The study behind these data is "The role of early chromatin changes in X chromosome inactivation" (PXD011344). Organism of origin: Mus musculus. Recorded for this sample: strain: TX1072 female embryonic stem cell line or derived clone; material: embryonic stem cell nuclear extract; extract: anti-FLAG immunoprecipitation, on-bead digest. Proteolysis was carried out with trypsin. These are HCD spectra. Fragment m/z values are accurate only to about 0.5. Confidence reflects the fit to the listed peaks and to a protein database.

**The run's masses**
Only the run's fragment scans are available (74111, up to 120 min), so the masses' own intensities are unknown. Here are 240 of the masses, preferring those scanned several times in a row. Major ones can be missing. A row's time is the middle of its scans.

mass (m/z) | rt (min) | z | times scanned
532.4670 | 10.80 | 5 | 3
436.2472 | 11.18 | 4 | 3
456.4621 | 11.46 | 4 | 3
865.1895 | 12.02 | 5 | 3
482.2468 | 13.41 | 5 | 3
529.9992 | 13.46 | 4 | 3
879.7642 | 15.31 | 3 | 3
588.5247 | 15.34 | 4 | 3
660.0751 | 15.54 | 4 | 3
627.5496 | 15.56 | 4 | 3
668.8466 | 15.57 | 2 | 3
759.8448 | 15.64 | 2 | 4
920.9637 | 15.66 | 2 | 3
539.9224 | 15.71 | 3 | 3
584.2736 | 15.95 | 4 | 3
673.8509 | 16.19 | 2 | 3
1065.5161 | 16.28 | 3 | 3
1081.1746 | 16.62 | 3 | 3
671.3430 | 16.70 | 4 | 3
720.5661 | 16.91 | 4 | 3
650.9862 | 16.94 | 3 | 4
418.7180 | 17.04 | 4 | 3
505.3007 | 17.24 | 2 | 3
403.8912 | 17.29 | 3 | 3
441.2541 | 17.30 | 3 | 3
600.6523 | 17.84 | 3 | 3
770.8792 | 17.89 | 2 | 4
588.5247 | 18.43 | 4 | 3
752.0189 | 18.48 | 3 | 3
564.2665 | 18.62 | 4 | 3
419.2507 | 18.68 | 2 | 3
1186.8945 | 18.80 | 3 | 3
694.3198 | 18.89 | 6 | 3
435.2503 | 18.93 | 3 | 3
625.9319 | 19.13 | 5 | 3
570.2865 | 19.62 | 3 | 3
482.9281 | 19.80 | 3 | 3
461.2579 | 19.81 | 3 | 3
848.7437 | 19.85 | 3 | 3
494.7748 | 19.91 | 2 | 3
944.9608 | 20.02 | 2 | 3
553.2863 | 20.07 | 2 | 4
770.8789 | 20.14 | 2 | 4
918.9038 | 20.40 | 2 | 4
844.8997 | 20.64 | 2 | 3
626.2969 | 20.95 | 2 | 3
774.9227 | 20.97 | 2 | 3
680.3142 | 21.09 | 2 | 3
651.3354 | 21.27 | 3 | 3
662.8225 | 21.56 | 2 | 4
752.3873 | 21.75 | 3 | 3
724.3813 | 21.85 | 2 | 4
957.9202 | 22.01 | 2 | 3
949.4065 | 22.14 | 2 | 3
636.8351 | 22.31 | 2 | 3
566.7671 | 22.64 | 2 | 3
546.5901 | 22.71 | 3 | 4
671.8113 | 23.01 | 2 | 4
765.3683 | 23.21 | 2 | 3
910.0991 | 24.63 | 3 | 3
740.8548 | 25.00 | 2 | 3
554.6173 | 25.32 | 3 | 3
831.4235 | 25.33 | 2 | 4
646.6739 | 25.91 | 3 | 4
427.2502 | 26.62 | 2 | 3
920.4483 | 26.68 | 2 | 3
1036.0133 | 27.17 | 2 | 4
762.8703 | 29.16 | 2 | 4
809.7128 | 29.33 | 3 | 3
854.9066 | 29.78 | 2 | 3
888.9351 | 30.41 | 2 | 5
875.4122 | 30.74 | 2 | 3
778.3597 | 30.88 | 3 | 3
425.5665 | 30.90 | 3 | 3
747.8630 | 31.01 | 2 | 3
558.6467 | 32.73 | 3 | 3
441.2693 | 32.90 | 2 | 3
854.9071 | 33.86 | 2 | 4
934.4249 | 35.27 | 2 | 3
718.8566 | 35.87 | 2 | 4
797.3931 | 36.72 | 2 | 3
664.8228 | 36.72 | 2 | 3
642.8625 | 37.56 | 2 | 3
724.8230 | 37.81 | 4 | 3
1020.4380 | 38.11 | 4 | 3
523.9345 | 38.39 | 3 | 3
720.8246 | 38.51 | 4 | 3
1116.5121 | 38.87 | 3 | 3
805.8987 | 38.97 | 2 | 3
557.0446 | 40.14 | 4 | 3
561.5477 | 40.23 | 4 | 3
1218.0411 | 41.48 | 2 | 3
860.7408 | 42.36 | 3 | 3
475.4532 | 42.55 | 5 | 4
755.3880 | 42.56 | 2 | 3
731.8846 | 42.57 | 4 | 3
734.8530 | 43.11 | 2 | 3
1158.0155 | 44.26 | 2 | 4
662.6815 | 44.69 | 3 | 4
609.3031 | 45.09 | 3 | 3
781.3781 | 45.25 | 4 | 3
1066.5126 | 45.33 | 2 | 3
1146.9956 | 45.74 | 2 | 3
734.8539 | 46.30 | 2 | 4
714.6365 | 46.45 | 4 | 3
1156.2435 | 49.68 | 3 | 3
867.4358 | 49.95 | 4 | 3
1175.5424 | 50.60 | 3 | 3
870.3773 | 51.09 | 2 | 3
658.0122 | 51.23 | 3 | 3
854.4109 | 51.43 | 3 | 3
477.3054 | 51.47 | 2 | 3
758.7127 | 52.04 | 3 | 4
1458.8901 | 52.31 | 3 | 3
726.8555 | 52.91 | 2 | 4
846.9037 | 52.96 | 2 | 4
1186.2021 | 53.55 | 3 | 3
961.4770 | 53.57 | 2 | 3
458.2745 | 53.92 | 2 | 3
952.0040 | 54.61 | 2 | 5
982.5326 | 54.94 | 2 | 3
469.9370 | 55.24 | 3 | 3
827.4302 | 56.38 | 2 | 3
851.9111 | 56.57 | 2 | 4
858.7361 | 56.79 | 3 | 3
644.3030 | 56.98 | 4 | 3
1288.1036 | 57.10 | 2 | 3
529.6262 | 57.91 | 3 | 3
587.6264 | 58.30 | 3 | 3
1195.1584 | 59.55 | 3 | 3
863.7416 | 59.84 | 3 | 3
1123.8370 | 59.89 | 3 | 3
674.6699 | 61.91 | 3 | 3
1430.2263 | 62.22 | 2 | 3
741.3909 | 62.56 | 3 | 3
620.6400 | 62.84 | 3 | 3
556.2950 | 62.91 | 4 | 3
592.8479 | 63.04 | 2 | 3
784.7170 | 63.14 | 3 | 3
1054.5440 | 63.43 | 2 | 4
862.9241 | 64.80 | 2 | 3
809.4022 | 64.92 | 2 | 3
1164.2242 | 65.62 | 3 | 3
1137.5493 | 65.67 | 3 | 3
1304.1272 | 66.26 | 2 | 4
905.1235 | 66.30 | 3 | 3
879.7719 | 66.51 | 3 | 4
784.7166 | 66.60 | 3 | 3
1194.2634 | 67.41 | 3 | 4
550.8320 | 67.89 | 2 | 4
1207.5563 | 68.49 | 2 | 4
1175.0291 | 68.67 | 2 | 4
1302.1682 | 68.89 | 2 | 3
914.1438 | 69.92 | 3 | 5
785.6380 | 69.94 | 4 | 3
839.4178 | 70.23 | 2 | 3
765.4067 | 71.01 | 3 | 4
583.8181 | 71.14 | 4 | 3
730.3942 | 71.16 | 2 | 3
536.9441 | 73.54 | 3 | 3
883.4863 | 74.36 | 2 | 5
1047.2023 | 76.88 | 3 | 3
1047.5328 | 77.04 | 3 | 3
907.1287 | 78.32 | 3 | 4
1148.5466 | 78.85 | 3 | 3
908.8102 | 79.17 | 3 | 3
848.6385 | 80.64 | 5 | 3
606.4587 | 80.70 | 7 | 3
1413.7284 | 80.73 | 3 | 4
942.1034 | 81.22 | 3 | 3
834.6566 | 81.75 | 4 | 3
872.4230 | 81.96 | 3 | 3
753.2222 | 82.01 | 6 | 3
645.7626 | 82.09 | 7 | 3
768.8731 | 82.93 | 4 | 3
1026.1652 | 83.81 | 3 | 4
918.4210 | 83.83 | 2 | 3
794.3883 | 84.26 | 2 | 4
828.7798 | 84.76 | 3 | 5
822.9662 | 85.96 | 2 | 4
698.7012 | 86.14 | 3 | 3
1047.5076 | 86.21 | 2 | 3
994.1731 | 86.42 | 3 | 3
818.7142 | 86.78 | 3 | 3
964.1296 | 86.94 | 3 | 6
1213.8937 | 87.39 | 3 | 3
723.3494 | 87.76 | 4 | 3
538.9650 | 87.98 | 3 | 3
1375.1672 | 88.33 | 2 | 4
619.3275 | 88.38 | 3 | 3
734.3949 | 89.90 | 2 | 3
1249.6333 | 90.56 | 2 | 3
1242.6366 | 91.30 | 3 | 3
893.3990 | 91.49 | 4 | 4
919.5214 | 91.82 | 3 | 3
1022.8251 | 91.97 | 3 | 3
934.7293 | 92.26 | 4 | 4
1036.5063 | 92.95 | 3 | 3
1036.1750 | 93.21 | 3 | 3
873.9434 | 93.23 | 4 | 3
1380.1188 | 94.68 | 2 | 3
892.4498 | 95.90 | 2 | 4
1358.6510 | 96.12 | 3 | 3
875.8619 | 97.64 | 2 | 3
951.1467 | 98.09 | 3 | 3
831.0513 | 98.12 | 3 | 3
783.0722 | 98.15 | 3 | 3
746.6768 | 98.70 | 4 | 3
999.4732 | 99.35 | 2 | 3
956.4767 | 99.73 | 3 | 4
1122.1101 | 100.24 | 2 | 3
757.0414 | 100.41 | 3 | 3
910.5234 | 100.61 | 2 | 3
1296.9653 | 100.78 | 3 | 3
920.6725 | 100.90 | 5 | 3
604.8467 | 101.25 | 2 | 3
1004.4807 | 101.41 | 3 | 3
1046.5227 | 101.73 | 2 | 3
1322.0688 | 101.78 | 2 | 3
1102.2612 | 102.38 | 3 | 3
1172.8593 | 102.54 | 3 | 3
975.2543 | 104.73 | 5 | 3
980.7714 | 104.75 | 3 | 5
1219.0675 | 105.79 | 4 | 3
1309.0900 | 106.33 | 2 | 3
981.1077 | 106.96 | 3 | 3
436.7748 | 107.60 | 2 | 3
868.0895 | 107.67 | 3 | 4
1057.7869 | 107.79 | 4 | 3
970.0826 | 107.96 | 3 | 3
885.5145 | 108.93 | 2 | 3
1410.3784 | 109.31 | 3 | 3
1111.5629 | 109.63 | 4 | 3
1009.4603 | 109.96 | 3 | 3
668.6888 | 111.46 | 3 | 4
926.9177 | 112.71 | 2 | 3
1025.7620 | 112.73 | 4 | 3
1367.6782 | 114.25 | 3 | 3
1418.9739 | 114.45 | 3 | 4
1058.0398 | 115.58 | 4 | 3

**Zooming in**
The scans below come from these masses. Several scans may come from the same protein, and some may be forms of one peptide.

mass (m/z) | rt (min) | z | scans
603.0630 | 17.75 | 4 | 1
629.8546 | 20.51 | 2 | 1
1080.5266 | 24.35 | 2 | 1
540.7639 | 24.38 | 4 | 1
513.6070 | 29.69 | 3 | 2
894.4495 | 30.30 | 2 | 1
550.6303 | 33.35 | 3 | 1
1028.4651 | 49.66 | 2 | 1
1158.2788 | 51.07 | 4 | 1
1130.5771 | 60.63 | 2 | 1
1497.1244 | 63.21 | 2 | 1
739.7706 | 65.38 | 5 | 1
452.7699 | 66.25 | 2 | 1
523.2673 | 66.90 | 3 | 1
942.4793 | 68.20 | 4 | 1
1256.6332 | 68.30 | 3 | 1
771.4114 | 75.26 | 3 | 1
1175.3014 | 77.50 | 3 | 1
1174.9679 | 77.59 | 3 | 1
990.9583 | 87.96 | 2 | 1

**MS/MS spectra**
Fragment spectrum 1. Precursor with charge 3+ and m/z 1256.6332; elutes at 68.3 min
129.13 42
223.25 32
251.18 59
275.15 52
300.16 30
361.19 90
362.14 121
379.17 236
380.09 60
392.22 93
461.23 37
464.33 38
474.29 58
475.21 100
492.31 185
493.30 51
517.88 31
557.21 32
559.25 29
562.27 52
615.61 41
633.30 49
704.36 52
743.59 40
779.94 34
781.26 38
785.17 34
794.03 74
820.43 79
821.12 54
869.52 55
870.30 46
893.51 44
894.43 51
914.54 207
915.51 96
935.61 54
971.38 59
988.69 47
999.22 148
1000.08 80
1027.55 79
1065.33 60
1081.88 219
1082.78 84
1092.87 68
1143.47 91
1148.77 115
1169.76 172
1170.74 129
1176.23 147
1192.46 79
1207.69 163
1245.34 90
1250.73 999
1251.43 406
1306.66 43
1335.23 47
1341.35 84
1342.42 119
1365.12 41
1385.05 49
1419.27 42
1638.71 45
Peak annotations: y3 +GAK = 275.15, y5 +SV = 461.23, y6 +T = 562.27, y7 +A = 633.30, y8 +A = 704.36, y10 +PI = 914.54, y11 +L = 1027.55, y17 2+ = 821.12, y18 2+ +P = 869.52, y20 2+ +MK = 999.22, y23 2+ +PSD = 1148.77, y27 2+ = 1342.42, y34 3+ = 1176.23, b3 +QIH = 379.17, b4 +L = 492.31, b14 2+ = 785.17, b24 2+ = 1306.66, y1-H2O = 129.13, b3-H2O = 361.19, b3-NH3 = 362.14, b4-H2O = 474.29, b4-NH3 = 475.21, a4 = 464.33, p-H2O 3+ = 1250.73, b3 M+1 = 380.09, b4 M+1 = 493.30, y10 M+1 = 915.51
Candidate: QIHLPYFGQTAQSPSDMKPDGNAQQLPIAATSVGAK at M+1
ID confidence: 0.80
Source protein: Apoptosis-stimulating of p53 protein 2 (Tp53bp2, Q8CG79), if the peptide is right

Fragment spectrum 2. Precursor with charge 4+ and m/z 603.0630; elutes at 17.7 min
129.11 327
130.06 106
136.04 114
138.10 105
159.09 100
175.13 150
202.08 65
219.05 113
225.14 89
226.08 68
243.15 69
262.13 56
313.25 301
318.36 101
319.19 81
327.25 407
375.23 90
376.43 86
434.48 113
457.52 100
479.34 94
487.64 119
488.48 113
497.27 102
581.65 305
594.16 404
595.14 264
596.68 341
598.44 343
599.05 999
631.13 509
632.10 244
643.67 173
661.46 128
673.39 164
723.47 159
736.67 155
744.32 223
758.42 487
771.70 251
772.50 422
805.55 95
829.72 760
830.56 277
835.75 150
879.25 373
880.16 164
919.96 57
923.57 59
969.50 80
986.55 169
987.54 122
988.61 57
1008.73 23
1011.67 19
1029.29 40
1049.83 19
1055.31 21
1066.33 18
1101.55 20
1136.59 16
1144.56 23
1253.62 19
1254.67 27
Peak annotations: y1 +R = 175.13, y8 2+ = 457.52, y11 2+ +EKD = 643.67, y15 2+ = 829.72, y16 2+ +V = 879.25, y18 2+ +YH = 1029.29, y20 3+ +SQ = 758.42, b2 +HS = 225.14, b7 2+ = 434.48, b11 = 1253.62, b5 2+ or y3-H2O = 327.25, p-H2O 4+ = 598.44, imm(Y) = 136.04
Candidate: HSQYHVDGSLEKDRTLTPLGR
ID confidence: 0.90
Source protein: Serine/threonine-protein phosphatase PGAM5, mitochondrial (Pgam5, Q8BX10)

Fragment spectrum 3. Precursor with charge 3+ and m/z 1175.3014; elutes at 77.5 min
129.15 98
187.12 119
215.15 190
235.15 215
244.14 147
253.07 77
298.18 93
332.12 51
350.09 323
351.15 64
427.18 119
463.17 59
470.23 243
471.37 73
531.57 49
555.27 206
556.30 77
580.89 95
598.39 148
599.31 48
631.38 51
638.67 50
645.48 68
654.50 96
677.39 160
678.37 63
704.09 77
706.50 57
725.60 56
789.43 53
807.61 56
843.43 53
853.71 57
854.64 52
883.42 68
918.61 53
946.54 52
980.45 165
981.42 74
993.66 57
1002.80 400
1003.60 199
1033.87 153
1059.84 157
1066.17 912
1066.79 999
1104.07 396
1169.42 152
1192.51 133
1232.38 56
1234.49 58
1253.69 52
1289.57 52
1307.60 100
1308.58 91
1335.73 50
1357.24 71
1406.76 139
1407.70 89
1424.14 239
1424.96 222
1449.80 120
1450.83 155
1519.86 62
Peak annotations: y2 +PK = 244.14, y4 +PE = 470.23, y5 +K = 598.39, y7 +WV = 883.42, y10 +EIQ = 1253.69, y12 +PV = 1449.80, y12 2+ = 725.60, y13 2+ +K = 789.43, y17 2+ = 1002.80, y18 3+ +I = 706.50, y25 2+ = 1424.14, y27 3+ +HD = 1033.87, y28 3+ +P = 1066.17, y29 3+ +L = 1104.07, b2 +TI = 215.15, b6 = 677.39, b9 +PTA = 946.54, b11 2+ +DV = 580.89, b12 +F = 1307.60, b12 2+ = 654.50, b13 +V = 1406.76, b13 2+ = 704.09, b14 +I = 1519.86, y1-H2O = 129.15, y11-NH3 = 1335.73, a2 or y3 2+ = 187.12, y4 M+1 = 471.37, y5 M+1 = 599.31, b6 M+1 = 678.37, b12 M+1 = 1308.58, b13 M+1 = 1407.70
Candidate: TILPHDPTADVFVIPAEEKPVEIQWVKPEPK at M+1
ID confidence: 0.90
Source protein: Ribosome biogenesis protein BRX1 homolog (Brix1, Q9DCA5)

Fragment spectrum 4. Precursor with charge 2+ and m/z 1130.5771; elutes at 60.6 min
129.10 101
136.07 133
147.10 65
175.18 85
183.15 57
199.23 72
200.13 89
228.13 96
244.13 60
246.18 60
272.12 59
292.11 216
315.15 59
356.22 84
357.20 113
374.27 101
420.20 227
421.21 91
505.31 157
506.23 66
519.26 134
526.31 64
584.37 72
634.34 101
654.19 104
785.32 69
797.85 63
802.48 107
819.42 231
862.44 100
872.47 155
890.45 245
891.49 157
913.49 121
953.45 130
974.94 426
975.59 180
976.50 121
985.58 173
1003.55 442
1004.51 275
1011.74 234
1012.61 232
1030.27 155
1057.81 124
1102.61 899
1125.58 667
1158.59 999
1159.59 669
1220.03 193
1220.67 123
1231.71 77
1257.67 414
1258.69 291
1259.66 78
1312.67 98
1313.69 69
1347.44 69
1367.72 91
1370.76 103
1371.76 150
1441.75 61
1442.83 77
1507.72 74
Peak annotations: y1 +K = 147.10, y2 +V = 246.18, y3 +Q = 374.27, y4 +M = 505.31, y5 +E = 634.34, y7 +GQ = 819.42, y10 +PLE = 1158.59, y11 +V = 1257.67, y12 +I = 1370.76, y13 +H = 1507.72, y14 2+ +S = 797.85, b2 +YQ = 292.11, b3 +Q = 420.20, b4 +V = 519.26, b7 +FSH = 890.45, b8 +I = 1003.55, b9 +V = 1102.61, b11 +PL = 1312.67, b12 +E = 1441.75, y1-H2O = 129.10, y2-H2O = 228.13, y3-H2O = 356.22, y3-NH3 = 357.20, y7-NH3 = 802.48, b7-H2O = 872.47, b8-H2O = 985.58, a7 = 862.44, a8 = 975.59, y4 M+1 = 506.23, b7 M+1 = 891.49, b8 M+1 = 1004.51, y10 M+1 = 1159.59, y11 M+1 = 1258.69, b11 M+1 = 1313.69
Candidate: YQQVFSHIVPLEGQEMQVK
ID confidence: 0.99
Source protein: Zinc finger CCHC domain-containing protein 8 (Zcchc8, Q9CYA6)

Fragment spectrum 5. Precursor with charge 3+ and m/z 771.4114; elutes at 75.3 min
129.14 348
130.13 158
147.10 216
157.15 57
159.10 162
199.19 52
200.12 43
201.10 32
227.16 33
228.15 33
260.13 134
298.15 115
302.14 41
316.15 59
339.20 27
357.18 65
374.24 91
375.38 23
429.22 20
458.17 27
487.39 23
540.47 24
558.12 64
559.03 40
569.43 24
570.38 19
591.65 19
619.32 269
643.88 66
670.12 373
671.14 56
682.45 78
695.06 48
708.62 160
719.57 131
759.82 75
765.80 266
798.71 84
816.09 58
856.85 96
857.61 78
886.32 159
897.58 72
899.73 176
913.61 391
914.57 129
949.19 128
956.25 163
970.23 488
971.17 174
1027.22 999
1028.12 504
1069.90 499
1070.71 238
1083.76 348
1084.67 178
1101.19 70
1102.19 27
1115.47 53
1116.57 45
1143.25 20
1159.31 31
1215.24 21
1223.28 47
Peak annotations: y1 +K = 147.10, y2 +L = 260.13, y3 +N = 374.24, y4 +I = 487.39, y8 = 897.58, y11 2+ +RRE = 670.12, y15 3+ = 619.32, y17 3+ +WD = 719.57, b2 +GV = 157.15, b4 +WD = 458.17, b10 2+ = 643.88, b11 2+ +E = 708.62, b14 2+ +PLS = 856.85, b15 2+ +L = 913.61, b16 2+ +I = 970.23, b17 2+ +N = 1027.22, b18 2+ +L = 1083.76, y3-NH3 = 357.18, b8-H2O = 956.25, a2 or y1-H2O = 129.14, p-H2O 3+ = 765.80, imm(W) = 159.10, y3 M+1 = 375.38
Candidate: GVWDTNWDRREPLSLINLK
ID confidence: 0.99
Source protein: Serine/threonine-protein phosphatase PGAM5, mitochondrial (Pgam5, Q8BX10)

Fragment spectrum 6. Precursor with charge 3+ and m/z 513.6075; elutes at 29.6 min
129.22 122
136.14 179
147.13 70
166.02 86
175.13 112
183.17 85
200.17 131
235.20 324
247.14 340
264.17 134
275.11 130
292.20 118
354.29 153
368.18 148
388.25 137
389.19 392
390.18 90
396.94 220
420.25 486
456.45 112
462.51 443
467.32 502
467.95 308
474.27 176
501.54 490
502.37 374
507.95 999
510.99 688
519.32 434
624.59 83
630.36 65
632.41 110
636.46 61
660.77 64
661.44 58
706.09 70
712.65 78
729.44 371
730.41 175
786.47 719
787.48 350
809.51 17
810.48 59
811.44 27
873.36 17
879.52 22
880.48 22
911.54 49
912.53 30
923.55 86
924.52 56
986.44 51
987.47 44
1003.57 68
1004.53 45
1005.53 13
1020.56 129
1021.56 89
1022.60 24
Peak annotations: y1 +R = 175.13, y4 +GST = 420.25, y6 +IV = 632.41, y7 +P = 729.44, y8 +G = 786.47, y9 +H = 923.55, y9 2+ = 462.51, y12 2+ +NIP = 624.59, y13 2+ +Y = 706.09, b2 +QY = 292.20, b7 = 810.48, b2-NH3 = 275.11, b3-H2O = 388.25, b3-NH3 = 389.19, b7-H2O 2+ = 396.94, a2 = 264.17, y10 2+ or b9 2+ = 510.99, y5 or b4 = 519.32, y10 or b9 = 1020.56, p-H2O 3+ = 507.95, imm(Y) = 136.14, b3-NH3 M+1 = 390.18, y7 M+1 = 730.41, y8 M+1 = 787.48, b7 M+1 = 811.44, y9 M+1 = 924.52
Candidate: QYNIPHGPIVGSTR
ID confidence: 0.99
Source protein: Emerin (Emd, O08579)

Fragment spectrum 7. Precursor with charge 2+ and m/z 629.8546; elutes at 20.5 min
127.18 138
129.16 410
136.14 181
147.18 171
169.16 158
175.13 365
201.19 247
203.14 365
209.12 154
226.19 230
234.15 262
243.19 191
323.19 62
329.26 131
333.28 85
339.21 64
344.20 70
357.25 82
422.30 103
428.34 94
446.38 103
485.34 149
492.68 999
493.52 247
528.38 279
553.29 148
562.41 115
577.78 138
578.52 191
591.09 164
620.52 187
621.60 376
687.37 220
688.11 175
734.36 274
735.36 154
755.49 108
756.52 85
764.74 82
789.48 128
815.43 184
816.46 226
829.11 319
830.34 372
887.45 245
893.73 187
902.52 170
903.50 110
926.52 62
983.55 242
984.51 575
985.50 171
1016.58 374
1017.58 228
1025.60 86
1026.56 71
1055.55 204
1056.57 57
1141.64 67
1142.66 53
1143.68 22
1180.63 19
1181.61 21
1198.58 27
Peak annotations: y1 +K = 147.18, y2 +S = 234.15, y3 +V = 333.28, y4 +L = 446.38, y7 +DEV = 789.48, y8 +L = 902.52, y9 +N = 1016.58, b2 +NK = 243.19, b3 +N = 357.25, b8 = 926.52, b9 +V = 1025.60, y1-H2O = 129.16, y4-H2O = 428.34, y5-NH3 = 528.38, b2-NH3 = 226.19, b3-H2O = 339.21, a3 = 329.26, y8 M+1 = 903.50, y9 M+1 = 1017.58, b9 M+1 = 1026.56
Candidate: NKNLDEVLVSK
ID confidence: 0.99
Source protein: a variant or close relative of Reduced expression 2 (Rex2, A2AWF2)

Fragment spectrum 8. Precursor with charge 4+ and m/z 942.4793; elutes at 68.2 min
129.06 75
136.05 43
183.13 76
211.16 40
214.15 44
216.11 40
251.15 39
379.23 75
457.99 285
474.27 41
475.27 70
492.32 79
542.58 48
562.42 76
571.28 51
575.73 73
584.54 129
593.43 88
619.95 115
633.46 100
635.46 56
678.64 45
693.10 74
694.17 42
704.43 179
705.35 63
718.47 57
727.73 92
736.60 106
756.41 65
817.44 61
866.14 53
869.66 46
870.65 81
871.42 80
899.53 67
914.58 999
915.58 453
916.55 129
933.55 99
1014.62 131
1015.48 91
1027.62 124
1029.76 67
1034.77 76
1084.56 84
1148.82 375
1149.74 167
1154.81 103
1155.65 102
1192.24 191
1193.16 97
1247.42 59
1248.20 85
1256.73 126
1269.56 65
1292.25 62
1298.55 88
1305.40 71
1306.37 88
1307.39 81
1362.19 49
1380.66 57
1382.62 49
Peak annotations: y6 = 562.42, y7 +A = 633.46, y8 +A = 704.43, y9 +I = 817.44, y10 +P = 914.58, y10 2+ = 457.99, y11 +L = 1027.62, y18 2+ = 869.66, y19 2+ +K = 933.55, y23 2+ = 1148.82, y24 2+ +S = 1192.24, b3 +QIH = 379.23, b4 +L = 492.32, b7 +PYF = 899.53, b9 +GQ = 1084.56, b10 2+ +T = 593.43, b11 +A = 1256.73, b12 2+ +Q = 693.10, b13 2+ +S = 736.60, b4-H2O = 474.27, b4-NH3 = 475.27, b5-H2O = 571.28, a2 = 214.15, imm(Y) = 136.05, y8 M+1 = 705.35, y10 M+1 = 915.58
Candidate: QIHLPYFGQTAQSPSDMKPDGNAQQLPIAATSVGAK
ID confidence: 0.99
Source protein: Apoptosis-stimulating of p53 protein 2 (Tp53bp2, Q8CG79)

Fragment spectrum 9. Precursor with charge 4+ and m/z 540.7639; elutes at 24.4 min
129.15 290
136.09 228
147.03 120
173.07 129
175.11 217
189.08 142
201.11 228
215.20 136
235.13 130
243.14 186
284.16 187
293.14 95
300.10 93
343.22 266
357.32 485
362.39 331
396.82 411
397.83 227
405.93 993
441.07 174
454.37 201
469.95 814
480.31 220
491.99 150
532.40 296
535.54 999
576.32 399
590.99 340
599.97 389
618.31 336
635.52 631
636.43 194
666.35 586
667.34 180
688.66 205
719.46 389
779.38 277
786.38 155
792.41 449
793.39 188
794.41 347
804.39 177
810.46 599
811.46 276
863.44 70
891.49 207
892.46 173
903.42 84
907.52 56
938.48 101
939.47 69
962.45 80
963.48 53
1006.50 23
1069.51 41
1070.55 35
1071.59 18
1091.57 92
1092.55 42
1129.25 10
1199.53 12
Peak annotations: y1 +R = 175.11, y6 = 576.32, y8 +PH = 810.46, y8 2+ = 405.93, y10 +GA = 938.48, y10 2+ = 469.95, y11 +M = 1069.51, y11 2+ = 535.54, y12 2+ +E = 599.97, y13 2+ +A = 635.52, b6 = 792.41, b6 2+ = 396.82, b7 +V = 891.49, b8 +A = 962.45, b9 +E = 1091.57, a3 or y3-H2O = 343.22, y11 3+ or y7 2+ = 357.32, imm(Y) = 136.09, b6 M+1 = 793.39, y8 M+1 = 811.46, y10 M+1 = 939.47, b8 M+1 = 963.48, y11 M+1 = 1070.55, b9 M+1 = 1092.55
Candidate: IKEEYEVAEMGAPHGSASVR
ID confidence: 0.98
Source protein: Interferon-induced transmembrane protein 3 (Ifitm3, Q9CQW9)

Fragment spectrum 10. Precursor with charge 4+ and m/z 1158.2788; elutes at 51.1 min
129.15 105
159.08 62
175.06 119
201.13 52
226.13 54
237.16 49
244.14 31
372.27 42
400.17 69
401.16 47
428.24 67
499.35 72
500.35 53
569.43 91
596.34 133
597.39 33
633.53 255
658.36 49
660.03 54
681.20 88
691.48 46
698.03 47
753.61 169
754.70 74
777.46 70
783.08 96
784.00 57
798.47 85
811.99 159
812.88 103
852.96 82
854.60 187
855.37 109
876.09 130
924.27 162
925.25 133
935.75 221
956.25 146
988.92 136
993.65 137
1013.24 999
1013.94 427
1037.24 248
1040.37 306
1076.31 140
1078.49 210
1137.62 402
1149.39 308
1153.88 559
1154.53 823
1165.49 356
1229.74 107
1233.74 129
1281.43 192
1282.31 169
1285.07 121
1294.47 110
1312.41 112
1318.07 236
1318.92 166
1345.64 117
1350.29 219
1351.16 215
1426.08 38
Peak annotations: y1 +R = 175.06, y5 = 596.34, y7 +SD = 798.47, y9 +IE = 1040.37, y10 +P = 1137.62, y10 2+ = 569.43, y11 2+ +K = 633.53, y19 2+ = 1076.31, y22 2+ +GHL = 1229.74, y23 2+ +E = 1294.47, b6 = 777.46, b7 +F = 924.27, b11 2+ = 681.20, b13 2+ +FD = 811.99, b14 2+ +Q = 876.09, b23 2+ = 1426.08, b24 3+ +Q = 993.65, b2-H2O = 244.14, y33 3+ or y23-H2O 2+ = 1285.07, p-H2O 4+ = 1153.88, y5 M+1 = 597.39
Candidate: FNEDRDFQGNHFDQYEEGHLEIEQASLDKPIESDNIGHR at M+1
ID confidence: 0.60
Other contenders: FNEDRDFQGN(+0.98)HFDQYEEGHLEIEQASLDKPIESDNIGHR, probability 0.15; FN(+0.98)EDRDFQGNHFDQYEEGHLEIEQASLDKPIESDNIGHR, probability 0.05
Either deamidation, or the instrument picked a heavier isotope.
Source protein: G patch domain-containing protein 8 (Gpatch8, A2A6A1), if the peptide is right

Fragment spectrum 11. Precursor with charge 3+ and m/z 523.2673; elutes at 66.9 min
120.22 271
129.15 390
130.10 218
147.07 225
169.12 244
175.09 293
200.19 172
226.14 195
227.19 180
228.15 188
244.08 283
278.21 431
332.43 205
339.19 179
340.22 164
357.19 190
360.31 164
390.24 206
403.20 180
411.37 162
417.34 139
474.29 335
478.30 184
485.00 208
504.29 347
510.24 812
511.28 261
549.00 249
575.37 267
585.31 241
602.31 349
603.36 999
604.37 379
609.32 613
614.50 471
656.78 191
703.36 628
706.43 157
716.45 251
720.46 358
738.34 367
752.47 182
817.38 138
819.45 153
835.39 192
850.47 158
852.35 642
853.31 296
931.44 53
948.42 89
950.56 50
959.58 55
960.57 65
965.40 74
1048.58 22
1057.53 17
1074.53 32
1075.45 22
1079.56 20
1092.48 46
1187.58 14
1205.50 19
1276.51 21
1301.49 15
Peak annotations: y1 +K = 147.07, y2 +M = 278.21, y4 +CE = 510.24, y5 +V = 609.32, y6 +E = 738.34, y7 +N = 852.35, y8 +I = 965.40, y12 3+ = 485.00, b2 +DK = 244.08, b3 +L = 357.19, b4 +F = 504.29, b5 +V = 603.36, b6 +I = 716.45, b8 +NE = 959.58, y1-H2O = 129.15, y3-NH3 = 390.24, y7-NH3 = 835.39, y8-NH3 = 948.42, y8-H2O 2+ = 474.29, b2-H2O = 226.14, b3-H2O = 339.19, b5-H2O = 585.31, a5 = 575.37, imm(F) = 120.22, y4 M+1 = 511.28, b5 M+1 = 604.37, y7 M+1 = 853.31
Candidate: DKLFVINEVCEMK
ID confidence: 0.99
Source protein: Ribosome biogenesis protein BRX1 homolog (Brix1, Q9DCA5)

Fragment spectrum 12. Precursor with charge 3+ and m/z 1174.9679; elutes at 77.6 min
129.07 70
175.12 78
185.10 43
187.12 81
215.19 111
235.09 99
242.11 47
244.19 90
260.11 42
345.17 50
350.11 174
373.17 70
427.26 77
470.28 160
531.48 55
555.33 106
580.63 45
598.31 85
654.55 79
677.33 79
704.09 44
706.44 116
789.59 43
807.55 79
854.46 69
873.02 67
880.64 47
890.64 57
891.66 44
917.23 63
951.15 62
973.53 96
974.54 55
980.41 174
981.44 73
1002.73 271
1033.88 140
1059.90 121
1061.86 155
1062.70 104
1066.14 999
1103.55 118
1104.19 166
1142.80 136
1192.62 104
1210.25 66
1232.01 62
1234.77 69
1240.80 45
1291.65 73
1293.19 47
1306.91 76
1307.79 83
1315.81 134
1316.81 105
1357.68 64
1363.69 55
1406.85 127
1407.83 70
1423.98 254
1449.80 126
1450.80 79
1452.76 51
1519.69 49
Peak annotations: y2 +PK = 244.19, y3 +E = 373.17, y4 +P = 470.28, y5 +K = 598.31, y12 = 1449.80, y13 2+ +K = 789.59, y17 2+ = 1002.73, y18 3+ +I = 706.44, y21 2+ +VFV = 1232.01, y24 3+ +TAD = 917.23, y25 2+ +P = 1423.98, y27 3+ +HD = 1033.88, y28 3+ +P = 1066.14, b2 +TI = 215.19, b6 = 677.33, b10 2+ = 531.48, b12 +VF = 1307.79, b12 2+ = 654.55, b13 +V = 1406.85, b13 2+ = 704.09, b18 2+ = 973.53, y1-H2O = 129.07, y23-H2O 2+ = 1315.81, y3 2+ or a2 = 187.12, b13 M+1 = 1407.83, y12 M+1 = 1450.80
Candidate: TILPHDPTADVFVIPAEEKPVEIQWVKPEPK
ID confidence: 0.90
Source protein: Ribosome biogenesis protein BRX1 homolog (Brix1, Q9DCA5)

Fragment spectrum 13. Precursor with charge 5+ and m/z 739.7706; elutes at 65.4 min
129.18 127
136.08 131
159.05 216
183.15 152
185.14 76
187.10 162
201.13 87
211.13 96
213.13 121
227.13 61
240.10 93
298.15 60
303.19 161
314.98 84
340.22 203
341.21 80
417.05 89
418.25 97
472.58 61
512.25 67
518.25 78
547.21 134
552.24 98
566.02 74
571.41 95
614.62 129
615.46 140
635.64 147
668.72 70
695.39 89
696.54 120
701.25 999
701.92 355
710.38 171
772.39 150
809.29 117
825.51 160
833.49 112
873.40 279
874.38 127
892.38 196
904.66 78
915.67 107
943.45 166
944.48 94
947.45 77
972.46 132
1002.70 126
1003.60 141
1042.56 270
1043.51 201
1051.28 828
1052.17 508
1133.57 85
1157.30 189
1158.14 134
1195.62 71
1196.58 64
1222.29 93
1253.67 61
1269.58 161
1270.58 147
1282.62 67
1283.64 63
Peak annotations: y3 +GAR = 303.19, y4 +D = 418.25, y5 +E = 547.21, y6 +Y = 710.38, y7 +Y = 873.40, y8 +V = 972.46, y9 +A = 1043.51, y11 +PE = 1269.58, y15 2+ = 904.66, y17 2+ +PV = 1002.70, y17 3+ = 668.72, y18 2+ +P = 1051.28, y18 3+ = 701.25, y20 2+ +PD = 1157.30, b2 +VS = 187.10, b10 = 1042.56, imm(Y) = 136.08, imm(W) = 159.05, y7 M+1 = 874.38, y11 M+1 = 1270.58
Candidate: VSTDLLREGAPIEPDPPVSHWKPEAVYYEDGAR at M+1
ID confidence: 0.90
Source protein: a variant or close relative of Serine/threonine-protein phosphatase PGAM5, mitochondrial (Pgam5, Q8BX10)

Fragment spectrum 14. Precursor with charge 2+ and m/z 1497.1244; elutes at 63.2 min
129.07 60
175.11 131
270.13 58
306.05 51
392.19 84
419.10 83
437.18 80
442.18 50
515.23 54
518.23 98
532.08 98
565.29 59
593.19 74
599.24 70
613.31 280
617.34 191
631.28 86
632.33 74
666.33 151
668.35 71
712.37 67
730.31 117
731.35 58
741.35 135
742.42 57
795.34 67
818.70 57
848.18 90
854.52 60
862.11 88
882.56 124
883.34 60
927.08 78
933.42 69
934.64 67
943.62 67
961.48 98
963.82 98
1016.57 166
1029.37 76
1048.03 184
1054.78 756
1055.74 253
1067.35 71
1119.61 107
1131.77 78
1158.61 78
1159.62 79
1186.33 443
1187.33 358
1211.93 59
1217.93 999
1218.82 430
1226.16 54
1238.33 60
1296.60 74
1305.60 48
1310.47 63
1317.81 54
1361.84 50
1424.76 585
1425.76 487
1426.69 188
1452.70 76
Peak annotations: y1 +R = 175.11, y2 +M = 306.05, y3 +M = 437.18, y4 +Q = 565.29, y5 +T = 666.33, y6 +E = 795.34, y7 +S = 882.56, y8 +F = 1029.37, y9 +E = 1158.61, y18 2+ = 1016.57, b6 = 617.34, b7 +I = 730.31, b9 +QC = 961.48, b6-H2O = 599.24, b7-H2O = 712.37, a9 = 933.42, b7 M+1 = 731.35
Candidate: VVTSDDIQCPSSSPESSDEFSETQMMR at M+1
ID confidence: 0.85
Source protein: Predicted gene 4779 (Gm4779, A0A1B0GR91)

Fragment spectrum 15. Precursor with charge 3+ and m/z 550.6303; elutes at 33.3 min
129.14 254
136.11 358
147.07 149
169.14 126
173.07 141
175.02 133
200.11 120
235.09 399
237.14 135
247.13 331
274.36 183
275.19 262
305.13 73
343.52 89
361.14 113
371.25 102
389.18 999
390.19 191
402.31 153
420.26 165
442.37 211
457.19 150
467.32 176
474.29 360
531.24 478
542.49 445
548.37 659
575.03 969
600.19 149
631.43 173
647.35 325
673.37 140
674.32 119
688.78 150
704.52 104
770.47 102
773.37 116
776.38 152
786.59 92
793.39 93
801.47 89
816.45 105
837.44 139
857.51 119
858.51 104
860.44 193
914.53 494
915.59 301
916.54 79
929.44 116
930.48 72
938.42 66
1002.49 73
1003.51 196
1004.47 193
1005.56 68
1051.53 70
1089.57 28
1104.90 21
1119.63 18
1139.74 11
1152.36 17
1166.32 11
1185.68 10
Peak annotations: y1 +K = 147.07, y5 = 548.37, y6 +V = 647.35, y8 +PI = 857.51, y9 +G = 914.53, y10 +H = 1051.53, y11 2+ +P = 575.03, y12 2+ +I = 631.43, y13 2+ +N = 688.78, b2 +(-17.03)-QY = 275.19, b3 +N = 389.18, b7 = 793.39, b9 +PI = 1003.51, y1-H2O = 129.14, y8-H2O 2+ = 420.26, b7-NH3 = 776.38, a2 = 247.13, a3 = 361.14, y4-NH3 or a4 = 474.29, imm(Y) = 136.11, b3 M+1 = 390.19, y9 M+1 = 915.59
Candidate: (-17.03)-QYNIPHGPIVGSTRK
ID confidence: 0.99
Source protein: Emerin (Emd, O08579)

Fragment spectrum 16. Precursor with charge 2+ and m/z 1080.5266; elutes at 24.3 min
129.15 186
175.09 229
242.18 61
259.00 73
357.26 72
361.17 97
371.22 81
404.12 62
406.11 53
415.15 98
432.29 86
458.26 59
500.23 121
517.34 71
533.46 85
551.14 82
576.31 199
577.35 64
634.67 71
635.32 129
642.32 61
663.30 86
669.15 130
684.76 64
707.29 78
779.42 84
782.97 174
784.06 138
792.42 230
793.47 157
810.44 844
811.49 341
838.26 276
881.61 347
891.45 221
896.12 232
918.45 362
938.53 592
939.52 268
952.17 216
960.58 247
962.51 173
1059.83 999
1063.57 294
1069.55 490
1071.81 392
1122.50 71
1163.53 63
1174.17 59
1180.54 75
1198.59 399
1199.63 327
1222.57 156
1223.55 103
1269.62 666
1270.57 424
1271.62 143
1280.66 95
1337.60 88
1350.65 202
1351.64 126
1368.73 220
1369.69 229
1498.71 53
The same neutral mass as scan 9, at another charge and at about the same time. The peaks in common include that scan's b6, b7, b8, y1, y6, y8, y10 and y11.
Peak annotations: y1 +R = 175.09, y3 +SV = 361.17, y4 +A = 432.29, y6 +GS = 576.31, y8 +PH = 810.44, y9 +A = 881.61, y10 +G = 938.53, y11 +M = 1069.55, y12 +E = 1198.59, y13 +A = 1269.62, y14 +V = 1368.73, y14 2+ = 684.76, b2 +IK = 242.18, b3 +E = 371.22, b4 +E = 500.23, b5 +Y = 663.30, b6 +E = 792.42, b7 +V = 891.45, b8 +A = 962.51, b10 +EM = 1222.57, b12 +GA = 1350.65, y4-NH3 = 415.15, y12-H2O = 1180.54, a9 = 1063.57, a5 or y13 2+ = 635.32, p-H2O 2+ = 1071.81, y6 M+1 = 577.35, y8 M+1 = 811.49, y10 M+1 = 939.52, y12 M+1 = 1199.63, b10 M+1 = 1223.55, y13 M+1 = 1270.57, y14 M+1 = 1369.69
Candidate: IKEEYEVAEMGAPHGSASVR
ID confidence: 0.99
Source protein: Interferon-induced transmembrane protein 3 (Ifitm3, Q9CQW9)

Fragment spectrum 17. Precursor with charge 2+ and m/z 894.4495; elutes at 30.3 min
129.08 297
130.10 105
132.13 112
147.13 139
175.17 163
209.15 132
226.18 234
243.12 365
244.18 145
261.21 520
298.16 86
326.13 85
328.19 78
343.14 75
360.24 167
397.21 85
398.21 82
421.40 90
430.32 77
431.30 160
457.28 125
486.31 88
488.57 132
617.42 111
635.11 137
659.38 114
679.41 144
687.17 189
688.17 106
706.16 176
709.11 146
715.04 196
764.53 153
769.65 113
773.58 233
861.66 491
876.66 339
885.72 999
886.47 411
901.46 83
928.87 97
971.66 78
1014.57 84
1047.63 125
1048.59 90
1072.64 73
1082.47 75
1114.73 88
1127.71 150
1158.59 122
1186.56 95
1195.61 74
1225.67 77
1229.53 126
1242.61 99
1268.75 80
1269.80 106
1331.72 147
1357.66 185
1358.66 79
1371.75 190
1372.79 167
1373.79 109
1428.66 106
Peak annotations: y1 +K = 147.13, y2 +N = 261.21, y3 +V = 360.24, y4 +A = 431.30, y8 = 901.46, y9 +L = 1014.57, y10 +I = 1127.71, y11 +D = 1242.61, y12 +E = 1371.75, y14 2+ +SS = 773.58, b2 +NQ = 243.12, b10 = 1158.59, b11 +A = 1229.53, b12 +Q = 1357.66, b12 2+ = 679.41, b13 +A = 1428.66, b13 2+ = 715.04, y1-H2O = 129.08, y3-NH3 = 343.14, y11-NH3 = 1225.67, b2-NH3 = 226.18, b14 2+ or y14-H2O 2+ = 764.53, p-H2O 2+ = 885.72, b12 M+1 = 1358.66, y12 M+1 = 1372.79
Candidate: NQSSEDILRDAQAVNK
ID confidence: 0.99
Source protein: Apoptosis-stimulating of p53 protein 2 (Tp53bp2, Q8CG79)

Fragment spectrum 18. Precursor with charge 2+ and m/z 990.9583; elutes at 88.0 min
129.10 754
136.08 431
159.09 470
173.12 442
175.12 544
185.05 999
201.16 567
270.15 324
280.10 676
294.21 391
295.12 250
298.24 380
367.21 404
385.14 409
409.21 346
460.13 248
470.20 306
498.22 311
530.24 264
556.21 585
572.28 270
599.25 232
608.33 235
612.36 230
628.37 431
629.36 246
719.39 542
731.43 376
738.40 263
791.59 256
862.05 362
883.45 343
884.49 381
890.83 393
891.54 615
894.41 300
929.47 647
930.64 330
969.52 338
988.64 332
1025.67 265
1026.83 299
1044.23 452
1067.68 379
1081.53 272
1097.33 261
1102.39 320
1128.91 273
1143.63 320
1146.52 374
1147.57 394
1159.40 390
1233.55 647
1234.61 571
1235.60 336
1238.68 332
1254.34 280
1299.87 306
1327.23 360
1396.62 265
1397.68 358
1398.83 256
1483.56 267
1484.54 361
Peak annotations: y2 +FK = 294.21, y3 +D = 409.21, y4 +F = 556.21, y5 +Y = 719.39, y7 +PL = 929.47, y9 +CN = 1146.52, y10 +S = 1233.55, y11 +Y = 1396.62, y12 +S = 1483.56, y15 2+ +PSI = 890.83, b2 +AE = 201.16, b3 +P = 298.24, b4 +S = 385.14, b5 +I = 498.22, y1-H2O = 129.10, y10-H2O 2+ = 608.33, b3-H2O = 280.10, b4-H2O = 367.21, a2 = 173.12, a3 = 270.15, imm(Y) = 136.08, y7 M+1 = 930.64, y10 M+1 = 1234.61
Candidate: AEPSISYSCNPLYFDFK
ID confidence: 0.99
Source protein: G patch domain-containing protein 8 (Gpatch8, A2A6A1)

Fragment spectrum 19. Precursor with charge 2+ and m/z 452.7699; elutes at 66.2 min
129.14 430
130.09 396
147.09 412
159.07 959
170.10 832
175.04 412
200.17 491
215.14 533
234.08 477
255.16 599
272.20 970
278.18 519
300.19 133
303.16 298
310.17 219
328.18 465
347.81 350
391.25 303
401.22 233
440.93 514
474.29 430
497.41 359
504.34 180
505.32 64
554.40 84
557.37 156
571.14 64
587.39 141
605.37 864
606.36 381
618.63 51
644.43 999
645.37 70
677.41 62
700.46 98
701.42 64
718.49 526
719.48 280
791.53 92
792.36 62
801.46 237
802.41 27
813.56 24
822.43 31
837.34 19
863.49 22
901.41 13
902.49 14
Peak annotations: y1 +K = 147.09, y2 +M = 278.18, y3 +L = 391.25, y4 +L = 504.34, y5 +T = 605.37, y5 2+ = 303.16, y6 +I = 718.49, b2 +WI = 300.19, b3 +T = 401.22, y1-H2O = 129.14, y5-H2O = 587.39, y6-H2O = 700.46, a2 = 272.20, y4 M+1 = 505.32, y5 M+1 = 606.36, y6 M+1 = 719.48
Candidate: WITLLMK
ID confidence: 0.99
Source protein: E3 ubiquitin-protein ligase HERC2 (Herc2, Q4U2R1)

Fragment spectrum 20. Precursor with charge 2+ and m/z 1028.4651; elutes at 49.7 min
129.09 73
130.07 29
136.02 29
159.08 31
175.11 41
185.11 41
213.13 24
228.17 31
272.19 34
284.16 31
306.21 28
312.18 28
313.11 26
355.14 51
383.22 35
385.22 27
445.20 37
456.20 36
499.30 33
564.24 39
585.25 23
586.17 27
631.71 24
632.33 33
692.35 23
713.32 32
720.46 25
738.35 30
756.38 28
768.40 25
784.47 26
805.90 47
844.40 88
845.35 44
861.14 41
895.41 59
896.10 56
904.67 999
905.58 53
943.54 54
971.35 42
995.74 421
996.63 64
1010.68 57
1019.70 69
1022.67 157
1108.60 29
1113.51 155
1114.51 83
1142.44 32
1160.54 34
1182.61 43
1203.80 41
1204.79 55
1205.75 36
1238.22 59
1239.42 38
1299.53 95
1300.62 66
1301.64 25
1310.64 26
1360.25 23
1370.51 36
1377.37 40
Peak annotations: y1 +R = 175.11, y6 = 632.33, y8 +PD = 844.40, y11 +GPD = 1113.51, y12 +W = 1299.53, y15 2+ +PTL = 805.90, b6 = 445.20, b9 +PTL = 756.38, b9-H2O = 738.35, imm(W) = 159.08, y8 M+1 = 845.35, y11 M+1 = 1114.51, y12 M+1 = 1300.62
Candidate: GGGDSAPTLWGPDPDQNGASR at M+1
ID confidence: 0.65
Source protein: Centrosome-associated protein CEP250 (Cep250, Q60952), if the peptide is right

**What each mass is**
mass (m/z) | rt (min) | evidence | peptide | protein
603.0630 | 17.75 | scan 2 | HSQYHVDGSLEKDRTLTPLGR | Pgam5
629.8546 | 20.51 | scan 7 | NKNLDEVLVSK | a variant or close relative of Rex2
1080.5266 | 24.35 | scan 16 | IKEEYEVAEMGAPHGSASVR | Ifitm3
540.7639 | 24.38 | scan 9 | IKEEYEVAEMGAPHGSASVR | Ifitm3
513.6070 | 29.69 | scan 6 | QYNIPHGPIVGSTR | Emd
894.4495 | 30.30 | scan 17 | NQSSEDILRDAQAVNK | Tp53bp2
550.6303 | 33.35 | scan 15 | (-17.03)-QYNIPHGPIVGSTRK | Emd
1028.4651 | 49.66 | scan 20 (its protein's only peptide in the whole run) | GGGDSAPTLWGPDPDQNGASR at M+1 (uncertain) | Cep250, if the peptide is right (rests on one peptide)
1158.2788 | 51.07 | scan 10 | FNEDRDFQGNHFDQYEEGHLEIEQASLDKPIESDNIGHR at M+1 (uncertain) | Gpatch8, if the peptide is right
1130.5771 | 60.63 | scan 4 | YQQVFSHIVPLEGQEMQVK | Zcchc8
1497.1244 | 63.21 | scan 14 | VVTSDDIQCPSSSPESSDEFSETQMMR at M+1 | Predicted gene 4779 (A0A1B0GR91)
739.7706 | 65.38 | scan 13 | VSTDLLREGAPIEPDPPVSHWKPEAVYYEDGAR at M+1 | a variant or close relative of Pgam5
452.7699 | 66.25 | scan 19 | WITLLMK | Herc2
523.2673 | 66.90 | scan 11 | DKLFVINEVCEMK | Brix1
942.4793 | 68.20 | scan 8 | QIHLPYFGQTAQSPSDMKPDGNAQQLPIAATSVGAK | Tp53bp2
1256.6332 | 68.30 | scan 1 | QIHLPYFGQTAQSPSDMKPDGNAQQLPIAATSVGAK at M+1 (uncertain) | Tp53bp2, if the peptide is right
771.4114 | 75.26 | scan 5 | GVWDTNWDRREPLSLINLK | Pgam5
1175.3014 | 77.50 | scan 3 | TILPHDPTADVFVIPAEEKPVEIQWVKPEPK at M+1 | Brix1
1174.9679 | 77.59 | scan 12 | TILPHDPTADVFVIPAEEKPVEIQWVKPEPK | Brix1
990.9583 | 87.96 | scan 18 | AEPSISYSCNPLYFDFK | Gpatch8

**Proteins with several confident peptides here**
- Scans 2, 5 and 13: 3 peptides of Serine/threonine-protein phosphatase PGAM5, mitochondrial (Pgam5, Q8BX10) or of its close relatives.
- Scans 3, 11 and 12: 2 peptides of Ribosome biogenesis protein BRX1 homolog (Brix1, Q9DCA5). These scans cover residues 98-110 and 296-326 of its 353 residues.
- Scans 6 and 15: 2 peptides of Emerin (Emd, O08579). These scans cover residues 18-32 of its 259 residues.
- Scans 8 and 17: 2 peptides of Apoptosis-stimulating of p53 protein 2 (Tp53bp2, Q8CG79). These scans cover residues 477-492 and 507-542 of its 1128 residues. Scan 1 may belong here too.